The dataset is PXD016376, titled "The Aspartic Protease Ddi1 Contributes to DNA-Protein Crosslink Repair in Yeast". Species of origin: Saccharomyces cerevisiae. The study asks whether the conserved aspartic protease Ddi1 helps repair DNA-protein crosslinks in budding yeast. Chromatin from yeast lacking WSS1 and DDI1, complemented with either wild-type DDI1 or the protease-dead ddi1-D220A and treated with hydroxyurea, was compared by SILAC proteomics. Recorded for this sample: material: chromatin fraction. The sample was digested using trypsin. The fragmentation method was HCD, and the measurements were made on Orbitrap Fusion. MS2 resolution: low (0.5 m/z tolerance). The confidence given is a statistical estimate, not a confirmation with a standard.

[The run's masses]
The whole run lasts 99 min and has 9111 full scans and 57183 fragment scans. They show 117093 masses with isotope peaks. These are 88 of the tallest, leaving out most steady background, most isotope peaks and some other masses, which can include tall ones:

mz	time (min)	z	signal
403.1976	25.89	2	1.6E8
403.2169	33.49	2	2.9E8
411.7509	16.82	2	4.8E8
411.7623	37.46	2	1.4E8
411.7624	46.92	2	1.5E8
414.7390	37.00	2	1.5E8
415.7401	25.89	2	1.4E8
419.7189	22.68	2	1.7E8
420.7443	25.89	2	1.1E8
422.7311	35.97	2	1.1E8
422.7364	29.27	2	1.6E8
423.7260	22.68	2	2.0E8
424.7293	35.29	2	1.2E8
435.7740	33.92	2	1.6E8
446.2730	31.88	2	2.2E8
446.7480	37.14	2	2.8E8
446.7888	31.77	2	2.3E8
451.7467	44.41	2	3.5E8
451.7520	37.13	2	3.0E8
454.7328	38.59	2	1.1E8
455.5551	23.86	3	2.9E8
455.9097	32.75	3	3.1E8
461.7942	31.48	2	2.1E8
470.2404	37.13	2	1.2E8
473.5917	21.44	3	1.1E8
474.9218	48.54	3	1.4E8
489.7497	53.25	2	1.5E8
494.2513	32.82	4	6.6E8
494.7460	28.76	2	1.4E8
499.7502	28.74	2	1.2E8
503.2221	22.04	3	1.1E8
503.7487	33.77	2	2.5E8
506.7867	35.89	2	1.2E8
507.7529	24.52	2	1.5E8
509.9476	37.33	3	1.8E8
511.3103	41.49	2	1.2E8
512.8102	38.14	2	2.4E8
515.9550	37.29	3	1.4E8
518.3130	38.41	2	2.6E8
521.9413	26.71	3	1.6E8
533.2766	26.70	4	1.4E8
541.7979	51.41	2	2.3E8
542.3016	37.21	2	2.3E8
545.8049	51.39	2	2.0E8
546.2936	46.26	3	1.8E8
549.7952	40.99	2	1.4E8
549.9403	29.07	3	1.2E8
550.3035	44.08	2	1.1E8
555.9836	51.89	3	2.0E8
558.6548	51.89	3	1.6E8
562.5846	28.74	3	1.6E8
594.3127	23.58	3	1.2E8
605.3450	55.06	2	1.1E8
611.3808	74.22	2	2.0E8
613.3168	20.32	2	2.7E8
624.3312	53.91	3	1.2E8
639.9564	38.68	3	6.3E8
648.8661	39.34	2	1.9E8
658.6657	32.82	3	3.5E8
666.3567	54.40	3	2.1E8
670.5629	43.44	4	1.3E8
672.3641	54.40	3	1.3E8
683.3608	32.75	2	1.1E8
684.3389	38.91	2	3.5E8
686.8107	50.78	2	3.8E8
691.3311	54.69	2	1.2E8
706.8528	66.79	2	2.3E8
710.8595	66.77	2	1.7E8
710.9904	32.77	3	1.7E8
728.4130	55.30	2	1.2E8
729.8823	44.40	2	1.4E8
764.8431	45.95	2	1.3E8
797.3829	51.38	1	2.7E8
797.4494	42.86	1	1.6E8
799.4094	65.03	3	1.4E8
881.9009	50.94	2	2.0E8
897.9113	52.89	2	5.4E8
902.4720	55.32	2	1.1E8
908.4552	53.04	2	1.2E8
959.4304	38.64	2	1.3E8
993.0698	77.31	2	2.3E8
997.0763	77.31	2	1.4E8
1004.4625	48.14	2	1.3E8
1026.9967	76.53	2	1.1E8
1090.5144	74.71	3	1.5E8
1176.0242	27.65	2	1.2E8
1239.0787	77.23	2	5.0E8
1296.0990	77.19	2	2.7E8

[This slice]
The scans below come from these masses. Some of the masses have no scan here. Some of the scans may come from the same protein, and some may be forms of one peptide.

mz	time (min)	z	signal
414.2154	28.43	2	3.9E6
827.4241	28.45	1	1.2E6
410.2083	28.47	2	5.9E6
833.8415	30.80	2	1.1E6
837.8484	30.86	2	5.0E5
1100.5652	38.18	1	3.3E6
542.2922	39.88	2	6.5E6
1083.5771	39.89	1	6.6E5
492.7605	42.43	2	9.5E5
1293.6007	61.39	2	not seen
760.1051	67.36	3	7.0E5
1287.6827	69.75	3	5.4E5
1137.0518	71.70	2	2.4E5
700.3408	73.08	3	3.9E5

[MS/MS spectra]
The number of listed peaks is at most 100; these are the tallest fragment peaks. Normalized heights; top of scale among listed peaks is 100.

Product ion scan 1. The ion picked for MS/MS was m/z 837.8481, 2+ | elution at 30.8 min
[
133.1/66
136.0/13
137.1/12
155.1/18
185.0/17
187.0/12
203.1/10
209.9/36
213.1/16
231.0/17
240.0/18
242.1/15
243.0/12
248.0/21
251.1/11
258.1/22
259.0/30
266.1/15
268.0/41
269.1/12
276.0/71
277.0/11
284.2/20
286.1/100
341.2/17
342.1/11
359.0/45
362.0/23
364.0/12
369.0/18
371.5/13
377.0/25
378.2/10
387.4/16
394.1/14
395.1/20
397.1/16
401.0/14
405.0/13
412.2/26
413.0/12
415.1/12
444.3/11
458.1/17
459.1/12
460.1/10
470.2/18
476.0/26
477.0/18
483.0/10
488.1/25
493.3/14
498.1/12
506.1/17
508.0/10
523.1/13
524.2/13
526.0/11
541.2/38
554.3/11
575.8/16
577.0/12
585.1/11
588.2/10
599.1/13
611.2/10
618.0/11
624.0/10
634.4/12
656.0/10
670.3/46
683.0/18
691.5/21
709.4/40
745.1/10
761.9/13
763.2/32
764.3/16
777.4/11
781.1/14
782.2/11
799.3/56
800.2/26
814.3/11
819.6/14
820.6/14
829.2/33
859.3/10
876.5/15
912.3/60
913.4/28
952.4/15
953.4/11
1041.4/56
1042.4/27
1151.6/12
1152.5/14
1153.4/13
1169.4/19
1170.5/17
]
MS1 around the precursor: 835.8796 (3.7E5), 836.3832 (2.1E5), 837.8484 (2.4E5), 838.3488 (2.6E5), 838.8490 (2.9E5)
Labelled peaks: {"155.1": "y1 +K[Label:13C(6)15N(2)]", "284.2": "y2 +E", "412.2": "y3 +Q", "541.2": "y4 +E", "670.3": "y5 +E", "799.3": "y6 +E", "912.3": "y7 +I", "1041.4": "y8 +E", "1169.4": "y9 +Q", "276.0": "b2 +DC[Carbamidomethyl]", "377.0": "b3 +T", "506.1": "b4 +E", "763.2": "b6 +QE", "266.1": "y2-H2O", "395.1": "y3-NH3", "1152.5": "y9-NH3", "258.1": "b2-H2O", "359.0": "b3-H2O", "488.1": "b4-H2O", "248.0": "a2", "829.2": "parent-H2O 2+", "764.3": "b6 M+1", "800.2": "y6 M+1", "913.4": "y7 M+1", "1042.4": "y8 M+1", "1170.5": "y9 M+1"}
Likeliest peptide: DC[Carbamidomethyl]TEQEIEEEQEK[Label:13C(6)15N(2)] - 99%
Protein: U3 small nucleolar RNA-associated protein 13 (UTP13, Q05946)

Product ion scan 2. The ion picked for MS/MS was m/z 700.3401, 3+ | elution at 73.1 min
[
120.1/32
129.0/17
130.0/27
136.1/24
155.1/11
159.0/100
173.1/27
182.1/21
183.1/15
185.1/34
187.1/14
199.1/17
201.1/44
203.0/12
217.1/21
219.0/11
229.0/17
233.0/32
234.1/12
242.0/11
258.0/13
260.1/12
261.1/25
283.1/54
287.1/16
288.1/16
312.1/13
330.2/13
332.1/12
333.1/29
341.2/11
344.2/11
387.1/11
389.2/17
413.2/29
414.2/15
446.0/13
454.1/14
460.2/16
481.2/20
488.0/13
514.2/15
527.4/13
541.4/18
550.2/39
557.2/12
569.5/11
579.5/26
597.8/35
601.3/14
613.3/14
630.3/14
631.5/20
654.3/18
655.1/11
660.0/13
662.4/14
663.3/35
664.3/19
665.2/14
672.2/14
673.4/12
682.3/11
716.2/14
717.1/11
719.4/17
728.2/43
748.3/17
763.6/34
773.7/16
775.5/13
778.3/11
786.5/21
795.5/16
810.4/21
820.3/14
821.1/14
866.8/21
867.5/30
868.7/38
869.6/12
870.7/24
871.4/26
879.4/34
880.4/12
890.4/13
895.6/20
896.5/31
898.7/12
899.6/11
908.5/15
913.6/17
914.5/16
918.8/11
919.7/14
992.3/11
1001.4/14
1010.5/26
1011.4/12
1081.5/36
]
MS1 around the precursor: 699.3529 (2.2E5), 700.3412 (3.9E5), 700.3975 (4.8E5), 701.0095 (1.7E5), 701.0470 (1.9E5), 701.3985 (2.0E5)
Labelled peaks: {"185.1": "y1 +R[Label:13C(6)15N(4)]", "413.2": "y3 +PM", "550.2": "y4 +H", "778.3": "y6 +LD", "879.4": "y7 +T", "1010.5": "y8 +M", "1081.5": "y9 +A", "541.4": "y9 2+", "597.8": "y10 2+ +L", "654.3": "y11 2+ +L", "728.2": "y12 2+ +F", "763.6": "y13 2+ +A", "820.3": "y14 2+ +N", "173.1": "b2 +GD", "460.2": "b4 +WT", "775.5": "b14 2+", "557.2": "b5-NH3", "120.1": "immonium F", "159.0": "immonium W", "880.4": "y7 M+1", "1011.4": "y8 M+1"}
Likeliest peptide: GDWTNAFLLAMTLDHPMR[Label:13C(6)15N(4)] - 99%
Protein: U3 small nucleolar RNA-associated protein 13 (UTP13, Q05946)

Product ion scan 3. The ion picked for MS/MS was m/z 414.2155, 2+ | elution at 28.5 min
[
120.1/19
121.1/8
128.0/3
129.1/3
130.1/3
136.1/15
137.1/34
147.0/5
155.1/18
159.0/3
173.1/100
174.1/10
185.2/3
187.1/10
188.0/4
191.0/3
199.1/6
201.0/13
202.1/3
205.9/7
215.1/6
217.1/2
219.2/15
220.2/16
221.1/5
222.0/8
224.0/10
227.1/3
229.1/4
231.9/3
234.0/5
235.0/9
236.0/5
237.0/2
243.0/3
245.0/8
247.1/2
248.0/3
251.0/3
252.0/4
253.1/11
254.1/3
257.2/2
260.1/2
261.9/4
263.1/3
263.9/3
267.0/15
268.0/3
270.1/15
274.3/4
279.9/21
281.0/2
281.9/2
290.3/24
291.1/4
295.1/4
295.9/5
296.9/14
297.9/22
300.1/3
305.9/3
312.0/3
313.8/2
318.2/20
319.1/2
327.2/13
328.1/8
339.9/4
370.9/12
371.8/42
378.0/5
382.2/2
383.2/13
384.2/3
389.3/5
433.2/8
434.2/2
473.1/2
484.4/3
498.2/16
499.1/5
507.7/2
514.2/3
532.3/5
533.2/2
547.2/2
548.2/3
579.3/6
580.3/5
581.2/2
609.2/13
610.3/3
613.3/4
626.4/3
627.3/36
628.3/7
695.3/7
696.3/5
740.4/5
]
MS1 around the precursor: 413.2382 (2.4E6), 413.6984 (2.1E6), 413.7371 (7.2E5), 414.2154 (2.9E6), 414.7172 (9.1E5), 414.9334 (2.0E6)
Labelled peaks: {"155.1": "y1 +K[Label:13C(6)15N(2)]", "270.1": "y2 +D", "383.2": "y3 +L", "498.2": "y4 +D", "627.3": "y5 +E", "740.4": "y6 +L", "370.9": "y6 2+", "201.0": "b2 +SL", "137.1": "y1-H2O", "253.1": "y2-NH3", "609.2": "y5-H2O", "173.1": "a2", "384.2": "y3 M+1", "499.1": "y4 M+1", "628.3": "y5 M+1"}
Likeliest peptide: SLEDLDK[Label:13C(6)15N(2)] - 85% or SIEDIDK[Label:13C(6)15N(2)] - 10%
Leucine and isoleucine cannot be told apart here.
Protein: RNA annealing protein YRA1 (YRA1, Q12159) (or a close relative)

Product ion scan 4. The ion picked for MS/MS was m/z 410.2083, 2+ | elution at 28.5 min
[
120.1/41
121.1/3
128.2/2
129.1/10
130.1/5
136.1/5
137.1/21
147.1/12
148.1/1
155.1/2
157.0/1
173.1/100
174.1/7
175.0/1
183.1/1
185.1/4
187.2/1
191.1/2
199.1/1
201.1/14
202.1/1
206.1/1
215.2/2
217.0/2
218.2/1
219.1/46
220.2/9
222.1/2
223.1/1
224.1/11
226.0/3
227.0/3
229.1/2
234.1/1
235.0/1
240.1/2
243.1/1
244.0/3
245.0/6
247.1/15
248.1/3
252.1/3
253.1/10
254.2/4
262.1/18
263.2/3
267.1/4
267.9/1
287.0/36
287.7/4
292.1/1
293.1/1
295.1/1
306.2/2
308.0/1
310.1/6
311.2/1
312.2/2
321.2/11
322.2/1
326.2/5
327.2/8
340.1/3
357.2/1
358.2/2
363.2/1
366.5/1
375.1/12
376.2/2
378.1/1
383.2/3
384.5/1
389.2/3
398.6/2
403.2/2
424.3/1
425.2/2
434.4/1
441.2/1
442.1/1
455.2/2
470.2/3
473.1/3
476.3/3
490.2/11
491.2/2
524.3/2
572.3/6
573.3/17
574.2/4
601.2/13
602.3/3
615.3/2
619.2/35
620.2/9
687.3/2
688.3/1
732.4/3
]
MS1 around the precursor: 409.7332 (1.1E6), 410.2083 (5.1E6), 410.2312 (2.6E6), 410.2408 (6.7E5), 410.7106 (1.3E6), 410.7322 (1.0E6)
Compared with scan 3, this peptide measures about 8.01 Da lighter. The peaks in common include scan 3's b2. Moved by the same mass: that scan's y1 to 147.1, y2 to 262.1, y3 to 375.1, y4 to 490.2, y5 to 619.2.
Labelled peaks: {"147.1": "y1 +K", "262.1": "y2 +D", "375.1": "y3 +L", "490.2": "y4 +D", "619.2": "y5 +E", "310.1": "y5 2+", "732.4": "y6 +L", "201.1": "b2 +SL", "129.1": "y1-H2O", "244.0": "y2-H2O", "245.0": "y2-NH3", "473.1": "y4-NH3", "601.2": "y5-H2O", "173.1": "a2", "376.2": "y3 M+1", "491.2": "y4 M+1", "620.2": "y5 M+1"}
Likeliest peptide: SLEDLDK - 75% or SIEDIDK - 10% or ISEDEVK - 10%
Protein: RNA annealing protein YRA1 (YRA1, Q12159) (or a close relative)

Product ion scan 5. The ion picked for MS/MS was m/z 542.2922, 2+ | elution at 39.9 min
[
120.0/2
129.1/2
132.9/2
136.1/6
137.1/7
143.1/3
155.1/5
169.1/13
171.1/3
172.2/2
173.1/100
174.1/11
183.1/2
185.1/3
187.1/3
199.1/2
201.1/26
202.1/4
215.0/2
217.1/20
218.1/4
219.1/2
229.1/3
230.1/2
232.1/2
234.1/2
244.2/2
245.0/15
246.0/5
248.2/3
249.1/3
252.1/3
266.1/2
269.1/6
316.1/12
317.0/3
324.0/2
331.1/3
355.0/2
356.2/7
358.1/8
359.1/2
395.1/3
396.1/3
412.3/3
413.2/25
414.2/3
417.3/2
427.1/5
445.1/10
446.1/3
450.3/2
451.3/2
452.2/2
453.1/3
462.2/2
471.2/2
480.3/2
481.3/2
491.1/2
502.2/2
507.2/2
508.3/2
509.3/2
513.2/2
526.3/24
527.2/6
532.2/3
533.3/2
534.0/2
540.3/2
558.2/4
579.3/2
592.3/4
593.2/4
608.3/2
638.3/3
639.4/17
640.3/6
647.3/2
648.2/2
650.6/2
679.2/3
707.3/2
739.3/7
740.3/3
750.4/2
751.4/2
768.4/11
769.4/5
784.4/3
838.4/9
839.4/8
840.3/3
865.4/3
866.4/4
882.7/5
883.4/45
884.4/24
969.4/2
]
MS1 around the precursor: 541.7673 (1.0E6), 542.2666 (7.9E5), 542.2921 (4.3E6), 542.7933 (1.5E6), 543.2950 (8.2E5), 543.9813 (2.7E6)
Labelled peaks: {"155.1": "y1 +K[Label:13C(6)15N(2)]", "269.1": "y2 +N", "356.2": "y3 +S", "413.2": "y4 +G", "526.3": "y5 +I", "639.4": "y6 +I", "768.4": "y7 +E", "883.4": "y8 +D", "201.1": "b2 +SL", "316.1": "b3 +D", "445.1": "b4 +E", "558.2": "b5 +I", "252.1": "y2-NH3", "396.1": "y4-NH3", "508.3": "y5-H2O", "750.4": "y7-H2O", "865.4": "y8-H2O", "866.4": "y8-NH3", "183.1": "b2-H2O", "427.1": "b4-H2O", "540.3": "b5-H2O", "173.1": "a2", "414.2": "y4 M+1", "446.1": "b4 M+1", "527.2": "y5 M+1", "640.3": "y6 M+1", "769.4": "y7 M+1", "884.4": "y8 M+1"}
Likeliest peptide: SLDEIIGSNK[Label:13C(6)15N(2)] - 99%
Protein: RNA annealing protein YRA1 (YRA1, Q12159)

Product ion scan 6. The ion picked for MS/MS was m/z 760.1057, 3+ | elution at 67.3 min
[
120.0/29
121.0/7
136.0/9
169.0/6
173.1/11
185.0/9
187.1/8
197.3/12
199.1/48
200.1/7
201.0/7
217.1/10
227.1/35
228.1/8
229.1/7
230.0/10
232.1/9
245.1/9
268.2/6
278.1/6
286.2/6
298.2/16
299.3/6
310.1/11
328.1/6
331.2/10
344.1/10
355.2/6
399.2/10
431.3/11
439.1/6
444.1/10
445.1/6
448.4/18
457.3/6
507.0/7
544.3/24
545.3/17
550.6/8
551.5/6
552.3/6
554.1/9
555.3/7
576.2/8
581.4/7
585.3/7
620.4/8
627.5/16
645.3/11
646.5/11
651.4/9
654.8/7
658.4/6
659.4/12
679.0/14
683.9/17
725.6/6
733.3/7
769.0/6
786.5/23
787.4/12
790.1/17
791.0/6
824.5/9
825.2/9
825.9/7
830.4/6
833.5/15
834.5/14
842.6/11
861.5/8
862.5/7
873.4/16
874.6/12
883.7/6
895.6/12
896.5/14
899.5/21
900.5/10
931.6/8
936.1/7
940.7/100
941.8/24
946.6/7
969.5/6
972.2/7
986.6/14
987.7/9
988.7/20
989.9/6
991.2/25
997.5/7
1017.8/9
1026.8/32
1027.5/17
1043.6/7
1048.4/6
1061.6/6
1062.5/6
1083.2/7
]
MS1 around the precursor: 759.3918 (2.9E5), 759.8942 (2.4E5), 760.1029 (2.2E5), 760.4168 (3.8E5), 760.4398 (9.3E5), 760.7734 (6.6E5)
Labelled peaks: {"544.3": "y5", "645.3": "y6 +T", "873.4": "y8 +DL", "986.6": "y9 +I", "842.6": "y15 2+", "940.7": "y17 2+ +PV", "991.2": "y18 2+ +T", "1026.8": "y19 2+ +A", "1083.2": "y20 2+ +L", "227.1": "b2 +IL", "298.2": "b3 +A", "399.2": "b4 +T", "988.7": "b19 2+", "286.2": "y2-NH3", "969.5": "y9-NH3", "199.1": "a2", "987.7": "y9 M+1"}
Likeliest peptide: ILATPVLDEINIIDLTPGSRK - 99%
Protein: U3 small nucleolar RNA-associated protein 13 (UTP13, Q05946)

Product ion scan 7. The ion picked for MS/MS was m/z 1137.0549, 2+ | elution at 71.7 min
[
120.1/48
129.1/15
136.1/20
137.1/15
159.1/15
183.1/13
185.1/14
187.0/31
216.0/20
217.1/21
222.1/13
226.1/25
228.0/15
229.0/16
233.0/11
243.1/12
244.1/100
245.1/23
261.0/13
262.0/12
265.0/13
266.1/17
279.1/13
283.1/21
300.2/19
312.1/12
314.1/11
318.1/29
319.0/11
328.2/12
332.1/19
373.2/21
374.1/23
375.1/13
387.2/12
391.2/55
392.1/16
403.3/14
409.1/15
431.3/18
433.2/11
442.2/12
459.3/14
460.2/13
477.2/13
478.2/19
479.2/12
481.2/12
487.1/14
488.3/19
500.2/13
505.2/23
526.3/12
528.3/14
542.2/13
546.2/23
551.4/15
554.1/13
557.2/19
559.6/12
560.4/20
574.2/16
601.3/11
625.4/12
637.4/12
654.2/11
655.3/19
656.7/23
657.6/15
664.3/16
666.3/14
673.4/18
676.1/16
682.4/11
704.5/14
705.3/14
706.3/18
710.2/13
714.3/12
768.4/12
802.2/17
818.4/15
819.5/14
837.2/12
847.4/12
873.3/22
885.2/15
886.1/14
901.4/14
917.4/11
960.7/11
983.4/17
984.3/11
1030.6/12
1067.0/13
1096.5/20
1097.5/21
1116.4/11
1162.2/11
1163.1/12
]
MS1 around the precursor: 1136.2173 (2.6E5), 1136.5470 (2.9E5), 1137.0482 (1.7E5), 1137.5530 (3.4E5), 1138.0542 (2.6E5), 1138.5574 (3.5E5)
Labelled peaks: {"391.2": "y3 +FPK", "478.2": "y4 +S", "983.4": "y9", "1096.5": "y10 +L", "505.2": "b4", "374.1": "b3-NH3", "487.1": "b4-H2O", "818.4": "b7-H2O", "917.4": "b8-H2O", "216.0": "a2", "574.2": "a5", "226.1": "b2-H2O or y2-H2O", "244.1": "y2 or b2", "373.2": "y3-H2O or b3-H2O", "120.1": "immonium F", "392.1": "y3 M+1", "984.3": "y9 M+1"}
Likeliest peptide: NEFNPSFVEILDTSTTSFPK - 90%
Protein: Proteasome activator BLM10 (BLM10, P43583)

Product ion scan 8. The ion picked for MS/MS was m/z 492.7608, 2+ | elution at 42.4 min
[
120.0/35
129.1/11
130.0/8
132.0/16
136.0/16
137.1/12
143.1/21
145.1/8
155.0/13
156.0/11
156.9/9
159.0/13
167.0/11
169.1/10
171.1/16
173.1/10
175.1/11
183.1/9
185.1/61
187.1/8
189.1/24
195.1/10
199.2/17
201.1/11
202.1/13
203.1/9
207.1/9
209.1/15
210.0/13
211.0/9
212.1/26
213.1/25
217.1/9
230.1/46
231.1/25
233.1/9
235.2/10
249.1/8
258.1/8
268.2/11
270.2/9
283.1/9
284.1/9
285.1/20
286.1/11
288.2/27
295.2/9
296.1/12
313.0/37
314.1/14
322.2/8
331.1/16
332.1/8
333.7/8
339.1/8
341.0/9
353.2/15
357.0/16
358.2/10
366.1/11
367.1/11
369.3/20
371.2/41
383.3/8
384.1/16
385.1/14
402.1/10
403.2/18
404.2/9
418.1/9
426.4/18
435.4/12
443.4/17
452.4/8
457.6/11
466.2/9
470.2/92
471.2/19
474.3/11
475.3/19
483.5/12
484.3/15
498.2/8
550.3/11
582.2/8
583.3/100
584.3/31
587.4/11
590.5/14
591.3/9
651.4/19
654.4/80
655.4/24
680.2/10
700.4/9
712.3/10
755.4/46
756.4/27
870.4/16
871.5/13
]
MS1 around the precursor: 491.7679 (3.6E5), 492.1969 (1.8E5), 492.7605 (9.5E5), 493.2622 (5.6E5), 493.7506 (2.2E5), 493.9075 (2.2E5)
Labelled peaks: {"185.1": "y1 +R[Label:13C(6)15N(4)]", "371.2": "y2 +W", "470.2": "y3 +V", "583.3": "y4 +I", "654.4": "y5 +A", "755.4": "y6 +T", "230.1": "b2 +DN", "331.1": "b3 +T", "402.1": "b4 +A", "167.0": "y1-H2O", "353.2": "y2-H2O", "452.4": "y3-H2O", "212.1": "b2-H2O", "313.0": "b3-H2O", "384.1": "b4-H2O", "498.2": "b5-NH3", "202.1": "a2", "159.0": "immonium W", "471.2": "y3 M+1", "584.3": "y4 M+1", "655.4": "y5 M+1", "756.4": "y6 M+1"}
Likeliest peptide: DNTAIVWR[Label:13C(6)15N(4)] - 99%
Protein: U3 small nucleolar RNA-associated protein 13 (UTP13, Q05946)

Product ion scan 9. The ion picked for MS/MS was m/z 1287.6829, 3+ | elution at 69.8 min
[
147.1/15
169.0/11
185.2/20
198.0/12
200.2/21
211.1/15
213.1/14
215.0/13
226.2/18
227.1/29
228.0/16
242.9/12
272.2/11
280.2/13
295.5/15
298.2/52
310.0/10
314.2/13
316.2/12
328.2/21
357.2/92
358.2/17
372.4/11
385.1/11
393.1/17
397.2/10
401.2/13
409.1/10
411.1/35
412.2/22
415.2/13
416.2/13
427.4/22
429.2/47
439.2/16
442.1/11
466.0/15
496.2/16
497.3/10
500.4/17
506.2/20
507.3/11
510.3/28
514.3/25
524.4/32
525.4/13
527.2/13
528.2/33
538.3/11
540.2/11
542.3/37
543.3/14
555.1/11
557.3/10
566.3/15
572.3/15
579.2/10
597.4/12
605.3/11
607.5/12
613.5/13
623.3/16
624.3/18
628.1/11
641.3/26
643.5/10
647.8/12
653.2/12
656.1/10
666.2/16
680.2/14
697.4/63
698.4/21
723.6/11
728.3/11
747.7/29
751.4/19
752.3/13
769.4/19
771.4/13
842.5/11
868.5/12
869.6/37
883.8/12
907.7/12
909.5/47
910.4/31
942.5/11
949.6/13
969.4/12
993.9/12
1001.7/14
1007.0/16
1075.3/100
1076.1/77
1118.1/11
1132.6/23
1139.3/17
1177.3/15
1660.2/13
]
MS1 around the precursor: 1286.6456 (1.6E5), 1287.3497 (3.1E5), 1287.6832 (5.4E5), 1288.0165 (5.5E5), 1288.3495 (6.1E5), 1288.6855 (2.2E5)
Labelled peaks: {"147.1": "y1 +K", "357.2": "y3 +PL", "527.2": "y5 +GL", "697.4": "y7 +GL", "909.5": "y9 +PD", "647.8": "y12 2+ +RND", "1075.3": "y20 2+", "1132.6": "y21 2+ +D", "227.1": "b2 +LL", "328.2": "b3 +T", "429.2": "b4 +T", "542.3": "b5 +L", "641.3": "b6 +V", "769.4": "b7 +Q", "510.3": "y5-NH3", "411.1": "b4-H2O", "751.4": "b7-H2O", "401.2": "a4", "514.3": "a5", "623.3": "b6-H2O or y6-NH3", "358.2": "y3 M+1", "543.3": "b5 M+1", "698.4": "y7 M+1", "910.4": "y9 M+1"}
Likeliest peptide: LLTTLVQNQSNPSISDPTTLLEAERNDPDGLGLPLK isolated at M+1 - 85%
Protein: Proteasome activator BLM10 (BLM10, P43583)

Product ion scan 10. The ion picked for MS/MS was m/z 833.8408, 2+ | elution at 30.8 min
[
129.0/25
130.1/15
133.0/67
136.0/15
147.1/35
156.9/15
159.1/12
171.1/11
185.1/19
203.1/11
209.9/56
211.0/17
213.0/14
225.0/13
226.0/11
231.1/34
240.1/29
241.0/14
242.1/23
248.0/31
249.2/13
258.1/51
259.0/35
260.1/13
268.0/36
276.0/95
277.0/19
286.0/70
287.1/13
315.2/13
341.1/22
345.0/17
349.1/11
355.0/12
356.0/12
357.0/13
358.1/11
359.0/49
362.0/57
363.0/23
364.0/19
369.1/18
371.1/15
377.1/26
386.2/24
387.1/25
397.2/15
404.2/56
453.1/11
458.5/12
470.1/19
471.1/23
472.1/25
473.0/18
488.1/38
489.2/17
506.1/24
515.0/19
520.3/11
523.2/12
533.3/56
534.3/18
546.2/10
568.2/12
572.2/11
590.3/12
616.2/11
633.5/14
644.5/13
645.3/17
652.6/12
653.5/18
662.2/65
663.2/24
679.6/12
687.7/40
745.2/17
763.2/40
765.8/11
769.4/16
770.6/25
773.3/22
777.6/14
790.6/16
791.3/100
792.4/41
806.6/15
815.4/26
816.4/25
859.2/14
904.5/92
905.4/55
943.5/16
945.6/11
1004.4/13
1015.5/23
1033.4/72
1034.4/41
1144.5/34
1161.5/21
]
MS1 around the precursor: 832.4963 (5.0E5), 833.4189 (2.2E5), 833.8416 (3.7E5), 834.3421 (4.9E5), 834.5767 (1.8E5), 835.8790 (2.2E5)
Against scan 1, the neutral mass is about 8.01 Da lighter. Recurring here: scan 1's b3, b4 and b6. Moved by the same mass: that scan's y1 to 147.1, y3 to 404.2, y4 to 533.3, y5 to 662.2, y6 to 791.3.
Labelled peaks: {"147.1": "y1 +K", "404.2": "y3 +QE", "533.3": "y4 +E", "662.2": "y5 +E", "791.3": "y6 +E", "904.5": "y7 +I", "1033.4": "y8 +E", "1161.5": "y9 +Q", "377.1": "b3 +DC[Carbamidomethyl]T", "506.1": "b4 +E", "763.2": "b6 +QE", "129.0": "y1-H2O", "386.2": "y3-H2O", "773.3": "y6-H2O", "1015.5": "y8-H2O", "359.0": "b3-H2O", "488.1": "b4-H2O", "616.2": "b5-H2O", "745.2": "b6-H2O", "248.0": "a2", "349.1": "a3", "258.1": "b2-H2O or y2-H2O", "276.0": "b2 or y2", "534.3": "y4 M+1", "663.2": "y5 M+1", "792.4": "y6 M+1", "905.4": "y7 M+1", "1034.4": "y8 M+1"}
Likeliest peptide: DC[Carbamidomethyl]TEQEIEEEQEK - 99%
Protein: U3 small nucleolar RNA-associated protein 13 (UTP13, Q05946)

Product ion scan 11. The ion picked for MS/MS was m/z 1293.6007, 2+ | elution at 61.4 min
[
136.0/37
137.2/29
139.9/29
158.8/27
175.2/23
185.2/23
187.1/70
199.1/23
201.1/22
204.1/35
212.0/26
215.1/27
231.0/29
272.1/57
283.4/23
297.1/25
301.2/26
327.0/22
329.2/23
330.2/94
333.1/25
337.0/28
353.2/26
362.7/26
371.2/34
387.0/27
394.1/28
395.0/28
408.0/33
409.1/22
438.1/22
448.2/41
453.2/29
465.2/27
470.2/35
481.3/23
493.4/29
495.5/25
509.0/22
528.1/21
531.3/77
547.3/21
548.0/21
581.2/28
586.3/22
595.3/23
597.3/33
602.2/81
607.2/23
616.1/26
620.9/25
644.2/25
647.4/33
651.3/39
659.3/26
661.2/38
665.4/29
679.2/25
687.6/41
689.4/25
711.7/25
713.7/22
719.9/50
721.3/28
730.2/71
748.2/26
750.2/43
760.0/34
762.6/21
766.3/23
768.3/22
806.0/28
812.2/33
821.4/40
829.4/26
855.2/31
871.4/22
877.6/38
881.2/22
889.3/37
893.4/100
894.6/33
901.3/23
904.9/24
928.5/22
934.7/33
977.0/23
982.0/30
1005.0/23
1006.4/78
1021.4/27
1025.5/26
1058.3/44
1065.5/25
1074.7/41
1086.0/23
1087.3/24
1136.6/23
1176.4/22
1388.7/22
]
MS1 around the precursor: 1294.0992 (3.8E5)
Labelled peaks: {"185.2": "y1 +R[Label:13C(6)15N(4)]", "272.1": "y2 +S", "371.2": "y3 +V", "531.3": "y4 +C[Carbamidomethyl]", "602.2": "y5 +A", "730.2": "y6 +Q", "893.4": "y7 +Y", "1006.4": "y8 +L", "904.9": "y15 2+", "215.1": "b2 +TI", "330.2": "b3 +D", "679.2": "b6 +YEG", "353.2": "y3-H2O", "661.2": "b6-H2O", "889.3": "b8-H2O", "1176.4": "b11-H2O", "187.1": "a2", "465.2": "a4", "651.3": "a6", "136.0": "immonium Y", "894.6": "y7 M+1"}
Likeliest peptide: TIDYEGVESLSQEELYQAC[Carbamidomethyl]VSR[Label:13C(6)15N(4)] - 99%
Protein: Mitochondrial distribution and morphology protein 38 (MDM38, Q08179)

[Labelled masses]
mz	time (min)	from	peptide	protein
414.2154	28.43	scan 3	SLEDLDK[Label:13C(6)15N(2)]	YRA1 (or a close relative)
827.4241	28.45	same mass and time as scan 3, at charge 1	SLEDLDK[Label:13C(6)15N(2)]	YRA1 (or a close relative)
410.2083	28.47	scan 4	SLEDLDK (I or L uncertain)	YRA1 (or a close relative)
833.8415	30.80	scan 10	DC[Carbamidomethyl]TEQEIEEEQEK	UTP13
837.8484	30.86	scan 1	DC[Carbamidomethyl]TEQEIEEEQEK[Label:13C(6)15N(2)]	UTP13
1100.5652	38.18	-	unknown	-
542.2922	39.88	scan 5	SLDEIIGSNK[Label:13C(6)15N(2)]	YRA1
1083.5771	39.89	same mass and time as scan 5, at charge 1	SLDEIIGSNK[Label:13C(6)15N(2)]	YRA1
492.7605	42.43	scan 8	DNTAIVWR[Label:13C(6)15N(4)]	UTP13
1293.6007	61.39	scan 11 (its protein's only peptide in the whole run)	TIDYEGVESLSQEELYQAC[Carbamidomethyl]VSR[Label:13C(6)15N(4)]	MDM38 (rests on one peptide)
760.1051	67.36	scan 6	ILATPVLDEINIIDLTPGSRK	UTP13
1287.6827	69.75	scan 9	LLTTLVQNQSNPSISDPTTLLEAERNDPDGLGLPLK isolated at M+1	BLM10
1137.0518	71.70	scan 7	NEFNPSFVEILDTSTTSFPK	BLM10
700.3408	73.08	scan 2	GDWTNAFLLAMTLDHPMR[Label:13C(6)15N(4)]	UTP13

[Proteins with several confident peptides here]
- Scans 1, 2, 6, 8 and 10: 4 peptides of U3 small nucleolar RNA-associated protein 13 (UTP13, Q05946). These scans cover residues 31-51, 409-416, 646-658 and 676-693 of its 817 residues.
- Scans 3, 4 and 5: 2 peptides of RNA annealing protein YRA1 (YRA1, Q12159). These scans cover residues 8-17 and 211-217 of its 226 residues. 1 of the peptides could also come from a close relative.
- Scans 7 and 9: 2 peptides of Proteasome activator BLM10 (BLM10, P43583). These scans cover residues 1529-1548 and 1804-1839 of its 2143 residues.